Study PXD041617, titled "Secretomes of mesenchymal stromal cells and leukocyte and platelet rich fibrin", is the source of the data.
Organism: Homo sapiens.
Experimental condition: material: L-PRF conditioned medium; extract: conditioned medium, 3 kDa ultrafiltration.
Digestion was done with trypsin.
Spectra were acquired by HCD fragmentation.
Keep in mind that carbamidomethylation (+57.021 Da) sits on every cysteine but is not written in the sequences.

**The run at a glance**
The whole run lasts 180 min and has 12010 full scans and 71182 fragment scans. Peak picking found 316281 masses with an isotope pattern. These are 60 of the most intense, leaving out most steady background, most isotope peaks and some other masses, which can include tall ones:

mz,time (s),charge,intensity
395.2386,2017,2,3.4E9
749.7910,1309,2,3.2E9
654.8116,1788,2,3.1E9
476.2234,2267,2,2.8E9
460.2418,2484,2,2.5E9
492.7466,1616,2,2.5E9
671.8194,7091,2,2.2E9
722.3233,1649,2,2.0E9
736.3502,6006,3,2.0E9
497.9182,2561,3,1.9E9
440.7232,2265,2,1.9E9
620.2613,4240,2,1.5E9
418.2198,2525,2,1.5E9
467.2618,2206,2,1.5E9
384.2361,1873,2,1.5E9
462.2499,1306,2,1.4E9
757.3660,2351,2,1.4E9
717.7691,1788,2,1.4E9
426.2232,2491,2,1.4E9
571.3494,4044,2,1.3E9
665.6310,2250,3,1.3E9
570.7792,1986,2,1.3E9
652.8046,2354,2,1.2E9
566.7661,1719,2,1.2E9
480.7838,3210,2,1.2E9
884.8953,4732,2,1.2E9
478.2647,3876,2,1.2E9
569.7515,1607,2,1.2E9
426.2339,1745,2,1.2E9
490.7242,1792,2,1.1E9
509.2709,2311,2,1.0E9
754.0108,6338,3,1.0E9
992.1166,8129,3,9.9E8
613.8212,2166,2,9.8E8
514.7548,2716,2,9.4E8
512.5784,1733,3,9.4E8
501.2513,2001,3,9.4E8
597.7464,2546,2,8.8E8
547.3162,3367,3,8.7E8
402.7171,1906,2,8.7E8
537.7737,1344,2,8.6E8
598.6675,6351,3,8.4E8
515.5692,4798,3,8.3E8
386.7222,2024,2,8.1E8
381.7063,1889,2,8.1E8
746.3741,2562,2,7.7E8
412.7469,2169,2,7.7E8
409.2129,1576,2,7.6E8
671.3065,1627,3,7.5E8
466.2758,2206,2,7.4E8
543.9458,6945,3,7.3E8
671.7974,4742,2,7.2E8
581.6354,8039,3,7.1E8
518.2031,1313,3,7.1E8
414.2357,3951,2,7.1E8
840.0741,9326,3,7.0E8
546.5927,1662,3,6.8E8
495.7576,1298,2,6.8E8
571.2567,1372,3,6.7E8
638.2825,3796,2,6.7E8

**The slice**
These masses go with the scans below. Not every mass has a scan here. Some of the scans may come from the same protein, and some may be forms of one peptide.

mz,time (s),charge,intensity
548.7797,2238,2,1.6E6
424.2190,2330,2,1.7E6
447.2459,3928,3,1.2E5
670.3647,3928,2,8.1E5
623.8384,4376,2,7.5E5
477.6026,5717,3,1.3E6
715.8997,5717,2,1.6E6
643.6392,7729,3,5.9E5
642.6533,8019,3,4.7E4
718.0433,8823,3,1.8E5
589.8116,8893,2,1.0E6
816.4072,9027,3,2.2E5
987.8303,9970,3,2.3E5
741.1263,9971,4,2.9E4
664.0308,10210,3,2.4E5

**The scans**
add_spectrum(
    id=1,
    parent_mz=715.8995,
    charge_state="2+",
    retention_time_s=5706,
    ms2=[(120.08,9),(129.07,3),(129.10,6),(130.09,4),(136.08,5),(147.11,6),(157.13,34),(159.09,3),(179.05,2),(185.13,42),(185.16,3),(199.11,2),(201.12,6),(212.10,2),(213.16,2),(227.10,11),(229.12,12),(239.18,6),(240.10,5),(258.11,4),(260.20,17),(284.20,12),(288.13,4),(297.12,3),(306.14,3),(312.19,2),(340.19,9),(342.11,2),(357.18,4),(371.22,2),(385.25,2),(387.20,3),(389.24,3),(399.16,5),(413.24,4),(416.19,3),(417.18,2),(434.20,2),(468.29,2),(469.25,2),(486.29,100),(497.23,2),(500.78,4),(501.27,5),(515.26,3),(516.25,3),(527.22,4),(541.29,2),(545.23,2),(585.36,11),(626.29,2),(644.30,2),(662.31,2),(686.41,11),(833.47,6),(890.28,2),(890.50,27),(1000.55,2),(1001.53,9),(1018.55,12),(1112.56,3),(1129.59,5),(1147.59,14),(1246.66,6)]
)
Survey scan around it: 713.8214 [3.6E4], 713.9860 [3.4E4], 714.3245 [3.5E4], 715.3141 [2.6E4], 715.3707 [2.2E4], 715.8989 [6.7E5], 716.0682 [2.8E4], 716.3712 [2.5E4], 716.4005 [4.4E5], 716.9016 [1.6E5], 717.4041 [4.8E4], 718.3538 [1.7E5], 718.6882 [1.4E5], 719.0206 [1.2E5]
Identified fragments: [(486.29, "y4"), (185.13, "b2"), (157.13, "a2"), (890.50, "y8"), (260.20, "y2"), (1147.59, "y10"), (229.12, "int(VE)"), (284.20, "b3"), (1018.55, "y9"), (686.41, "y6"), (227.10, "int(PE)"), (585.36, "y5"), (120.08, "Imm-F"), (1001.53, "y9-NH3"), (340.19, "int(PEI)"), (1246.66, "y11"), (129.10, "y1-H2O"), (833.47, "y7"), (147.11, "y1"), (201.12, "int(TV)"), (240.10, "int(EQ-H2O)"), (501.27, "y9-NH3++"), (1129.59, "y10-H2O"), (357.18, "int(VEQ)"), (258.11, "int(EQ)"), (288.13, "int(GFT-H2O)"), (130.09, "y1-NH3"), (500.78, "y9-H2O++"), (413.24, "b4"), (185.16, "int(LV-CO)"), (306.14, "int(GFT)"), (389.24, "y3"), (385.25, "a4"), (1000.55, "y9-H2O"), (199.11, "int(PE-CO)"), (213.16, "int(LV)"), (541.29, "b5"), (371.22, "y3-H2O"), (434.20, "int(QGFT)")]
Leading candidate: ALVEQGFTVPEIK (high, 99%)

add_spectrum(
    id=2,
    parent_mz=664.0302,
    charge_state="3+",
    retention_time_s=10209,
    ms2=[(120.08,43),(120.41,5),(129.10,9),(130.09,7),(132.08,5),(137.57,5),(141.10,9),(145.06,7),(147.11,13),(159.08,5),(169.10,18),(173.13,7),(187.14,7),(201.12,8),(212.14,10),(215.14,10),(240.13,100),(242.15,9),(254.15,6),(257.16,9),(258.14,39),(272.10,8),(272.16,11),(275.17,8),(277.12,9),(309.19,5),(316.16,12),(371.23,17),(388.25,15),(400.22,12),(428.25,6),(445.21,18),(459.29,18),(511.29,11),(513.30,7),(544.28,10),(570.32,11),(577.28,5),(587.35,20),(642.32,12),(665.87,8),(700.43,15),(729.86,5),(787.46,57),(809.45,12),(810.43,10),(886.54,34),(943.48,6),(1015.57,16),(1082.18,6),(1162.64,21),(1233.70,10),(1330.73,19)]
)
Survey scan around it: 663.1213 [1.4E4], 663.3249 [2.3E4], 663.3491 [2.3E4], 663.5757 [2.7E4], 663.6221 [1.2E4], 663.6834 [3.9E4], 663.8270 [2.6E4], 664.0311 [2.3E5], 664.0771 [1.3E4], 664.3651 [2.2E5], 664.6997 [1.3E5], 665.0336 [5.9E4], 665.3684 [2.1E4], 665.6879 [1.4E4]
Identified fragments: [(240.13, "b2-H2O"), (787.46, "y7"), (120.08, "Imm-F"), (258.14, "b2"), (886.54, "y8"), (1162.64, "y10"), (587.35, "y5"), (1330.73, "y12"), (459.29, "y4"), (445.21, "int(PAFE)"), (169.10, "int(PA)"), (371.23, "b3"), (1015.57, "y9"), (700.43, "y6"), (388.25, "y3"), (147.11, "y1"), (316.16, "int(PAF)"), (642.32, "b6-H2O"), (400.22, "int(SLQA)"), (272.16, "int(LGT)"), (570.32, "y5-NH3"), (511.29, "b5-H2O"), (810.43, "y15++"), (544.28, "int(PAFEV)"), (129.10, "y1-H2O"), (277.12, "int(FE)"), (257.16, "y2-H2O"), (242.15, "int(LQ)"), (141.10, "int(PA-CO)"), (201.12, "int(SL)"), (665.87, "y12++"), (275.17, "y2"), (145.06, "b1"), (130.09, "y1-NH3"), (173.13, "int(SL-CO)"), (254.15, "int(LGT-H2O)"), (428.25, "b4"), (159.08, "int(GT)")]
Leading candidate: [Carbamyl]-TILGTMPAFEVSLQALQK (fairly high, 90%)

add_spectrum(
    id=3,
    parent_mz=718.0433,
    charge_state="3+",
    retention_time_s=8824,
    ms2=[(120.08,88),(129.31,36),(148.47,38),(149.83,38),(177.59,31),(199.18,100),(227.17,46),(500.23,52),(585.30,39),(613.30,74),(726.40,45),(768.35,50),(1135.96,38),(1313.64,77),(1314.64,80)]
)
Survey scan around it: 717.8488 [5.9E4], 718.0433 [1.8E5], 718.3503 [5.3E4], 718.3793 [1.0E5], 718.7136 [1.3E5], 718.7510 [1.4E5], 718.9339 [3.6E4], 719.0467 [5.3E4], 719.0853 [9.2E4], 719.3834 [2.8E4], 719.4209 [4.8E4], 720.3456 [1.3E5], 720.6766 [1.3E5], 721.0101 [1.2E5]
Identified fragments: [(199.18, "a2"), (120.08, "Imm-F"), (1314.64, "y11 isotope"), (1313.64, "y11"), (500.23, "int(NTFH)"), (768.35, "y6"), (227.17, "b2"), (726.40, "b6")]
Leading candidate: ILNTFHIPSFTIDFVEMK (low, 60%)

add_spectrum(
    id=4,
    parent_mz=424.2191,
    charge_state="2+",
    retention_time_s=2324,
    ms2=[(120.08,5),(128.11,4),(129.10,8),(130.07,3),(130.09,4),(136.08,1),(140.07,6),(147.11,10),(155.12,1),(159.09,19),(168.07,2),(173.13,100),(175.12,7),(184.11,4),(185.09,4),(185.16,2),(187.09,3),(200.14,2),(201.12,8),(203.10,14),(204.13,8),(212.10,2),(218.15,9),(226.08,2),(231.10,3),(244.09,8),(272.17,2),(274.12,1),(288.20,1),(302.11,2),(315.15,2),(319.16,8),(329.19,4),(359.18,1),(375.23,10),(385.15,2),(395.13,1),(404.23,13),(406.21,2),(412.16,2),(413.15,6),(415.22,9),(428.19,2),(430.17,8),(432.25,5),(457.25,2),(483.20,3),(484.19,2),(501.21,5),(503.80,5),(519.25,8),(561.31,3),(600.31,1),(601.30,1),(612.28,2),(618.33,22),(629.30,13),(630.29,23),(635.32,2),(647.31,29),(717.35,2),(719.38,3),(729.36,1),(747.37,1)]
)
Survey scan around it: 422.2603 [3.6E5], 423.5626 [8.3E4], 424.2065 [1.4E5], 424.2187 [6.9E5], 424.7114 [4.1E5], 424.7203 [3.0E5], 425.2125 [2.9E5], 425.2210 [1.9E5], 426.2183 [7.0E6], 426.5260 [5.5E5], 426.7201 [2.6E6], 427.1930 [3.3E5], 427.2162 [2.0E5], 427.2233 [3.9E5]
Identified fragments: [(173.13, "a2"), (647.31, "y5"), (630.29, "b5"), (159.09, "Imm-W"), (404.23, "y3"), (629.30, "y5-H2O"), (147.11, "y1"), (218.15, "y2"), (430.17, "int(QDW)"), (244.09, "int(QD)"), (129.10, "y1-H2O"), (201.12, "b2"), (519.25, "y4"), (501.21, "int(QDWA)"), (130.09, "y1-NH3"), (302.11, "int(DW)"), (315.15, "y5-H2O++"), (200.14, "y2-H2O"), (612.28, "b5-H2O"), (274.12, "int(DW-CO)")]
Leading candidate: SIQDWAK (high, 98%)

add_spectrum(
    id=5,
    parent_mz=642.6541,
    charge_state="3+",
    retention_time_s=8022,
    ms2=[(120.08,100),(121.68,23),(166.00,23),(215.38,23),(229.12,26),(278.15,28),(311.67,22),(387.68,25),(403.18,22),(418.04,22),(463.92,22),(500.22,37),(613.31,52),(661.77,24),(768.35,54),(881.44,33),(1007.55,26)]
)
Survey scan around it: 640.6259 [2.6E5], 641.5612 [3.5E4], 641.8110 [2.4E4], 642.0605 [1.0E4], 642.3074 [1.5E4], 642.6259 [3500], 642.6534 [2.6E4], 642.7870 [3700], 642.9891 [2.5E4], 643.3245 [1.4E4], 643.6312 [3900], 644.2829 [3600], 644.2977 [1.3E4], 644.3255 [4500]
Identified fragments: [(120.08, "Imm-F"), (768.35, "y6"), (613.31, "b5"), (500.22, "b4"), (881.44, "y7"), (278.15, "y2"), (229.12, "int(ID)")]
Leading candidate: NTFHIPSFTIDFVEMK (fairly high, 90%)

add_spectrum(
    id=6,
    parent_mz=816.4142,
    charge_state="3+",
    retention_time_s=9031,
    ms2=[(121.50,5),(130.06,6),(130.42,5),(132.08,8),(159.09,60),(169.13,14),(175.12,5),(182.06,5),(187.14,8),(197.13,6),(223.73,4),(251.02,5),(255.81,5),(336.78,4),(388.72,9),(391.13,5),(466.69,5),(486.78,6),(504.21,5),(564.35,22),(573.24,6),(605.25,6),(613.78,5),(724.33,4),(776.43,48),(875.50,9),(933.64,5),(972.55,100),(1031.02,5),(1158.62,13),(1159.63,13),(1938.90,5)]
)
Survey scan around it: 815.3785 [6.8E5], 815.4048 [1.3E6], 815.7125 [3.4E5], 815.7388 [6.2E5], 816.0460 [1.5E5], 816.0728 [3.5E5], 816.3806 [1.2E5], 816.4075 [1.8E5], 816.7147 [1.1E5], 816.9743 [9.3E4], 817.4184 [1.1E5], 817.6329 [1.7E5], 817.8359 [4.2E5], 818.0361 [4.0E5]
Identified fragments: [(972.55, "y8"), (159.09, "Imm-W"), (776.43, "y6"), (564.35, "y4"), (1159.63, "y9 isotope"), (1158.62, "y9"), (875.50, "y7"), (388.72, "y6++"), (187.14, "a2"), (605.25, "b5"), (197.13, "b2-H2O"), (486.78, "y8++"), (504.21, "int(IDQM[Oxidation])"), (391.13, "int(DQM[Oxidation])"), (175.12, "y1")]
Leading candidate: TIDQM[Oxidation]LNSELQWPVPDIYLR (fairly high, 90%)

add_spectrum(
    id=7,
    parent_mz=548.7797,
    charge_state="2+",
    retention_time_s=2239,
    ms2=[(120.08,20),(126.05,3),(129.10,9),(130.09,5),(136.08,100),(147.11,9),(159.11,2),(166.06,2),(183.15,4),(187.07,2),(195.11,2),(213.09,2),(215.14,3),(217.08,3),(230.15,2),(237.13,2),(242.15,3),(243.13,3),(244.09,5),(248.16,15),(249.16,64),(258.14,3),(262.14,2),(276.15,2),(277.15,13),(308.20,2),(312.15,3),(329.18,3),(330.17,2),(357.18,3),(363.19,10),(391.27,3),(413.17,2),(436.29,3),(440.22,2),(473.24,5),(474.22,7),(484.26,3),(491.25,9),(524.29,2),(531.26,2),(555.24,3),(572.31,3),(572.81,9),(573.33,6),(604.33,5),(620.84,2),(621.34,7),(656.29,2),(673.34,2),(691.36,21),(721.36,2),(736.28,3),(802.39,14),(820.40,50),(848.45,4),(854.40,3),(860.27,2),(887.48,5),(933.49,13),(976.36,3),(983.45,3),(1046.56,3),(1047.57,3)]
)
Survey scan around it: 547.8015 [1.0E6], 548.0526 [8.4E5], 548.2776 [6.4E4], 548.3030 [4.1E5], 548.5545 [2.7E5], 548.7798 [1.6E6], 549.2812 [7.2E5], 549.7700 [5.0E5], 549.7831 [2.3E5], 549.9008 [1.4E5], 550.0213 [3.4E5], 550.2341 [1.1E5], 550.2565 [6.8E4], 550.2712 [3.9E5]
Identified fragments: [(136.08, "Imm-Y"), (249.16, "a2"), (820.40, "y7"), (691.36, "y6"), (248.16, "y2"), (802.39, "y7-H2O"), (933.49, "y8"), (277.15, "b2"), (363.19, "y3"), (129.10, "y1-H2O"), (491.25, "y4"), (147.11, "y1"), (474.22, "y4-NH3"), (604.33, "y5"), (130.09, "y1-NH3"), (473.24, "y4-H2O"), (244.09, "int(QD)"), (312.15, "int(LES-H2O)"), (329.18, "int(SLQ)"), (215.14, "int(LE-CO)"), (243.13, "int(LE)"), (242.15, "int(LQ)"), (357.18, "int(LQD)"), (217.08, "int(ES)"), (330.17, "int(LES)"), (230.15, "y2-H2O")]
Leading candidate: YLESLQDTK (high, 99%)

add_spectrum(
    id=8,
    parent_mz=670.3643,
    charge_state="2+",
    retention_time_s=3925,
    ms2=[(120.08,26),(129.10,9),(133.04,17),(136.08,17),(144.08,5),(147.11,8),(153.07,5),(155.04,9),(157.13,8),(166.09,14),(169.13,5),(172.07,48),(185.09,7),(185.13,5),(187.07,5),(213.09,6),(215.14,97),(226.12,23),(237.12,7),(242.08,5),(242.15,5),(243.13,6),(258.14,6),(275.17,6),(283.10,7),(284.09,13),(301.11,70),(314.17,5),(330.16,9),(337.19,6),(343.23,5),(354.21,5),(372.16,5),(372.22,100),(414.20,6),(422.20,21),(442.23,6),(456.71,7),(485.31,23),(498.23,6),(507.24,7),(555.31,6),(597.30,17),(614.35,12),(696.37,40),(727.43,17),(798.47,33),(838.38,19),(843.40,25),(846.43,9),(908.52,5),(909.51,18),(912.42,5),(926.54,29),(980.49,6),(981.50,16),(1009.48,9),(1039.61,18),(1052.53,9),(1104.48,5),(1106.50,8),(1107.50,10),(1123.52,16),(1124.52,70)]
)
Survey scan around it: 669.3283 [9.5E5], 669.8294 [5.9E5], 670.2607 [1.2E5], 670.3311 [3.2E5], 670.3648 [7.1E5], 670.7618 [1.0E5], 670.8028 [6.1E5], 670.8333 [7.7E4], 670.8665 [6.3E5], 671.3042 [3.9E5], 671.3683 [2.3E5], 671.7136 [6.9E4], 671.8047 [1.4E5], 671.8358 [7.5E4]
Identified fragments: [(372.22, "y3"), (215.14, "int(EI-CO)"), (301.11, "b3"), (172.07, "b2"), (798.47, "y7"), (926.54, "y8"), (226.12, "int(PQ)"), (485.31, "y4"), (1039.61, "y9"), (727.43, "y6"), (284.09, "b3-NH3"), (614.35, "y5"), (129.10, "y1-H2O"), (155.04, "b2-NH3"), (157.13, "int(AL-CO)"), (147.11, "y1"), (283.10, "b3-H2O"), (442.23, "int(EIQA)"), (414.20, "b4"), (243.13, "int(EI)"), (258.14, "y2-NH3"), (275.17, "y2"), (242.15, "int(IQ)"), (354.21, "y3-H2O"), (185.13, "int(AL)"), (314.17, "int(ALE)"), (144.08, "a2"), (908.52, "y8-H2O"), (187.07, "int(GE)")]
Leading candidate: NGEIQALELPQK (high, 99%)

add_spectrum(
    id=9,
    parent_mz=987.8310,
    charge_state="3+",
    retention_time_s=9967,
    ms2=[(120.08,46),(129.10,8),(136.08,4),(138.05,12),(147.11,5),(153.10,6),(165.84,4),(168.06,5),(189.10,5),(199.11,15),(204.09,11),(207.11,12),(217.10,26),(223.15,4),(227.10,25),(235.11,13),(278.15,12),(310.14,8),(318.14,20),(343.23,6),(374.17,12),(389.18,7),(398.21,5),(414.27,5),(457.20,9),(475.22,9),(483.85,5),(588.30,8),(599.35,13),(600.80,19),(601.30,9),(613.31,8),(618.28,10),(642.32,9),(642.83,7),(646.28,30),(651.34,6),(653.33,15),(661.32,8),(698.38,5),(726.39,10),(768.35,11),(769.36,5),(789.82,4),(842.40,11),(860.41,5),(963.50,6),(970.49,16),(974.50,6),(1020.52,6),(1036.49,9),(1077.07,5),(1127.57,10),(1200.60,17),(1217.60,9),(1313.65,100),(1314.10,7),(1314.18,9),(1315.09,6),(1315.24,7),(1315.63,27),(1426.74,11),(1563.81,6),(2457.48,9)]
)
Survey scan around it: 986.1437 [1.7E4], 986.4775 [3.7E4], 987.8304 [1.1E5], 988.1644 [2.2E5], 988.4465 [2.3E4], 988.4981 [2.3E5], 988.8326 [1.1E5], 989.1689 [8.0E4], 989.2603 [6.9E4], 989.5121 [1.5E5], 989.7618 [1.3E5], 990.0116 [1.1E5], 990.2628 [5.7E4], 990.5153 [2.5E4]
Identified fragments: [(1313.65, "y11"), (120.08, "Imm-F"), (217.10, "b2-H2O"), (318.14, "b3-H2O"), (1200.60, "y20++"), (653.33, "y5"), (235.11, "b2"), (278.15, "y2"), (207.11, "a2"), (374.17, "int(PEF)"), (1426.74, "y12"), (768.35, "y6"), (475.22, "int(TPEF)"), (588.30, "int(PEFTI)"), (661.32, "int(PSFTID)"), (129.10, "y1-H2O"), (389.18, "y3-H2O"), (1563.81, "y13"), (147.11, "y1")]
Leading candidate: FSTPEFTILNTFHIPSFTIDFVEMK (fairly high, 90%)

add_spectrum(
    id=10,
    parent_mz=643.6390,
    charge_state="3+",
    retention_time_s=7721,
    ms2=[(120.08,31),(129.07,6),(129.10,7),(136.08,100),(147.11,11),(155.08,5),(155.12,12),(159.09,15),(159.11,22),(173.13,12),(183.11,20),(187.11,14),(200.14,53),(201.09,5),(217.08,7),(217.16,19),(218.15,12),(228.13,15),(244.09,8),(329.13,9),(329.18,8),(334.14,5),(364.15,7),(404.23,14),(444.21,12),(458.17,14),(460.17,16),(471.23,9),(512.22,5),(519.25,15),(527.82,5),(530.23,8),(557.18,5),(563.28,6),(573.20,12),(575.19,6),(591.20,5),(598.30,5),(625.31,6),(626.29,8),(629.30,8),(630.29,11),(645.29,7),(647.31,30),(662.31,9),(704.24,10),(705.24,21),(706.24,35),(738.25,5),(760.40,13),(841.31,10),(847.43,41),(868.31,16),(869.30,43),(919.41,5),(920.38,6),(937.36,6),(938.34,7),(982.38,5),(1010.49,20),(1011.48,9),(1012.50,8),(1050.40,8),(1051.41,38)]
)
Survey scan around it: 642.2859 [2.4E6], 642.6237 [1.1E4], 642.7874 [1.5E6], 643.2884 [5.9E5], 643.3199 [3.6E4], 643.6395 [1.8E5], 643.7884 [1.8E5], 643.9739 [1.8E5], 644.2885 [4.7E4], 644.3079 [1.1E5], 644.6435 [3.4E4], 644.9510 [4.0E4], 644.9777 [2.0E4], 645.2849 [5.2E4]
Relative to scan 4, this peptide measures about 1081.47 Da heavier. The peaks in common include scan 4's y1, y2, y3, y4 and y5.
Identified fragments: [(136.08, "Imm-Y"), (200.14, "a2"), (847.43, "y7"), (120.08, "Imm-F"), (647.31, "y5"), (1010.49, "y8"), (159.09, "Imm-W"), (519.25, "y4"), (228.13, "b2"), (404.23, "y3"), (760.40, "y6"), (444.21, "b4"), (218.15, "y2"), (147.11, "y1"), (630.29, "y5-NH3"), (662.31, "b6"), (329.18, "b3"), (244.09, "int(QD)"), (629.30, "y5-H2O"), (364.15, "int(TDF)"), (217.08, "int(TD)"), (645.29, "b6-NH3"), (129.10, "y1-H2O"), (625.31, "y10-H2O++"), (334.14, "int(DFA)"), (201.09, "int(AE)"), (919.41, "b8")]
Leading candidate: NLTDFAEQYSIQDWAK (high, 99%)

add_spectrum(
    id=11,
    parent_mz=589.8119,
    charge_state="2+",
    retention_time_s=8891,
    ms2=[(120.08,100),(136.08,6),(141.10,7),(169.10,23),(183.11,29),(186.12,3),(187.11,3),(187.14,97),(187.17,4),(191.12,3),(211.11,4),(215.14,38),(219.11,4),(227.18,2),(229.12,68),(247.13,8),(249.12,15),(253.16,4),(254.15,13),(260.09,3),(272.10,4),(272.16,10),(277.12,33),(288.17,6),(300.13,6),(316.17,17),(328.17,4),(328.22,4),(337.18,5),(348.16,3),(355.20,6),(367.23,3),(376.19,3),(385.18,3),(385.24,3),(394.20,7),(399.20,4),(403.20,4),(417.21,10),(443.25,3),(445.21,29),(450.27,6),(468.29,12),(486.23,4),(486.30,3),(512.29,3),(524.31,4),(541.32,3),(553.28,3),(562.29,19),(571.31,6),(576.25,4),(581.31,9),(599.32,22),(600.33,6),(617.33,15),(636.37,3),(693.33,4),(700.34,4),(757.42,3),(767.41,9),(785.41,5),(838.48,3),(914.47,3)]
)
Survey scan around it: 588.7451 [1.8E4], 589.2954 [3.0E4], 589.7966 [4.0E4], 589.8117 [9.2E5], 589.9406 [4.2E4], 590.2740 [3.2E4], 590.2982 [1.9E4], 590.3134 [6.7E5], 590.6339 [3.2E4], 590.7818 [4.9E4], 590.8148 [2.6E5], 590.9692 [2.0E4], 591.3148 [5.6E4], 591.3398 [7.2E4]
Identified fragments: [(120.08, "Imm-F"), (187.14, "a2"), (229.12, "y2-H2O"), (215.14, "b2"), (277.12, "int(FE)"), (445.21, "int(PAFE)"), (169.10, "int(PA)"), (599.32, "b6-H2O"), (562.29, "y5"), (316.17, "int(PAF)"), (249.12, "int(FE-CO)"), (617.33, "b6"), (254.15, "int(LGT-H2O)"), (272.16, "int(LGT)"), (767.41, "b8-H2O"), (247.13, "y2"), (141.10, "int(PA-CO)"), (394.20, "y3"), (300.13, "int(MPA)"), (785.41, "b8"), (693.33, "y6"), (328.22, "b3"), (219.11, "int(AF)"), (403.20, "int(LGTM)"), (914.47, "b9-H2O"), (367.23, "b4-H2O"), (348.16, "int(AFE)"), (376.19, "y3-H2O"), (191.12, "int(AF-CO)"), (385.24, "b4"), (227.18, "int(IL)")]
Leading candidate: TILGTMPAFEV (high, 99%)

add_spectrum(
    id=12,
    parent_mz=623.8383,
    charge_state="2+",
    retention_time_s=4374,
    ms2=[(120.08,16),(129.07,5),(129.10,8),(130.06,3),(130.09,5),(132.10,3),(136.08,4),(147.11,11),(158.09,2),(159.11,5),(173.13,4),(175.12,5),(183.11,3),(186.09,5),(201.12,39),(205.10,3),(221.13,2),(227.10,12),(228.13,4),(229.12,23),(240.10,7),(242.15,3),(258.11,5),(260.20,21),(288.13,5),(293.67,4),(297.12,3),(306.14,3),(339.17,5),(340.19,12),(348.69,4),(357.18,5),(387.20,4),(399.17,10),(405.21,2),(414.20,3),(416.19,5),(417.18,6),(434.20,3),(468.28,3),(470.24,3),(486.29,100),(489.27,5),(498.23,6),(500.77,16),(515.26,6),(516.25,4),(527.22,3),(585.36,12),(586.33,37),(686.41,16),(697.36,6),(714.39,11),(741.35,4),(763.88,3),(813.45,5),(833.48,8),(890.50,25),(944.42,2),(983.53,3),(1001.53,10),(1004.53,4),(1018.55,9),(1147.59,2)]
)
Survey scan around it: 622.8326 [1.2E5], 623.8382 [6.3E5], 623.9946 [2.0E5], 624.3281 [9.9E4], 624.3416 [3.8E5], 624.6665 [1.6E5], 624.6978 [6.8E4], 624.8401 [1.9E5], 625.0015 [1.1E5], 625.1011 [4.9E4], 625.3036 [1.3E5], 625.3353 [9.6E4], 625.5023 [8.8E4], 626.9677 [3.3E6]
Against scan 1, the neutral mass is about 184.12 Da lighter. The peaks in common include scan 1's y2, y4, y5, y6, y7, y8, y9 and y10. Shifted by that mass: that scan's b4 to 229.12 (b2 here), b5 to 357.18 (b3 here).
Identified fragments: [(486.29, "y4"), (201.12, "a2"), (890.50, "y8"), (229.12, "b2"), (260.20, "y2"), (500.77, "y9-H2O++"), (686.41, "y6"), (120.08, "Imm-F"), (227.10, "int(PE)"), (585.36, "y5"), (340.19, "int(PEI)"), (147.11, "y1"), (1001.53, "y9-NH3"), (1018.55, "y9"), (129.10, "y1-H2O"), (833.48, "y7"), (240.10, "int(EQ-H2O)"), (339.17, "b3-H2O"), (186.09, "int(QG)"), (130.09, "y1-NH3"), (357.18, "b3"), (288.13, "int(GFT-H2O)"), (258.11, "int(EQ)"), (306.14, "int(GFT)"), (434.20, "int(QGFT)"), (205.10, "int(GF)"), (414.20, "b4"), (468.28, "y4-H2O"), (405.21, "int(GFTV)"), (1147.59, "y10"), (158.09, "int(QG-CO)")]
Leading candidate: VEQGFTVPEIK (high, 99%)

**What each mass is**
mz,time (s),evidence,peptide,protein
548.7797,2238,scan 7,YLESLQDTK,APOB
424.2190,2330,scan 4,SIQDWAK,APOB
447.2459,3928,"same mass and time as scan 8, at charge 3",NGEIQALELPQK,APOB
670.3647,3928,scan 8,NGEIQALELPQK,APOB
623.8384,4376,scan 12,VEQGFTVPEIK,APOB
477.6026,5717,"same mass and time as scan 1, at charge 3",ALVEQGFTVPEIK,APOB
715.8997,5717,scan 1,ALVEQGFTVPEIK,APOB
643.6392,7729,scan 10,NLTDFAEQYSIQDWAK,APOB
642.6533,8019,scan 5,NTFHIPSFTIDFVEMK,APOB
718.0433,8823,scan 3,ILNTFHIPSFTIDFVEMK (uncertain),"APOB, if the peptide is right"
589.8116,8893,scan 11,TILGTMPAFEV,APOB
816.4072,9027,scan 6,TIDQM[Oxidation]LNSELQWPVPDIYLR,APOB
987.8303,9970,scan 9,FSTPEFTILNTFHIPSFTIDFVEMK,APOB
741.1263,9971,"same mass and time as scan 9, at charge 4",FSTPEFTILNTFHIPSFTIDFVEMK,APOB
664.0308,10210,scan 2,[Carbamyl]-TILGTMPAFEVSLQALQK,APOB

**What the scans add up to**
- Scans 1, 2, 4, 5, 6, 7, 8, 9, 10, 11 and 12: 11 peptides of Apolipoprotein B-100 (APOB, P04114). These scans cover residues 2451-2462, 2480-2488, 2560-2575, 2579-2609, 2645-2669 and 2675-2694 of its 4563 residues. Scan 3 may belong here too.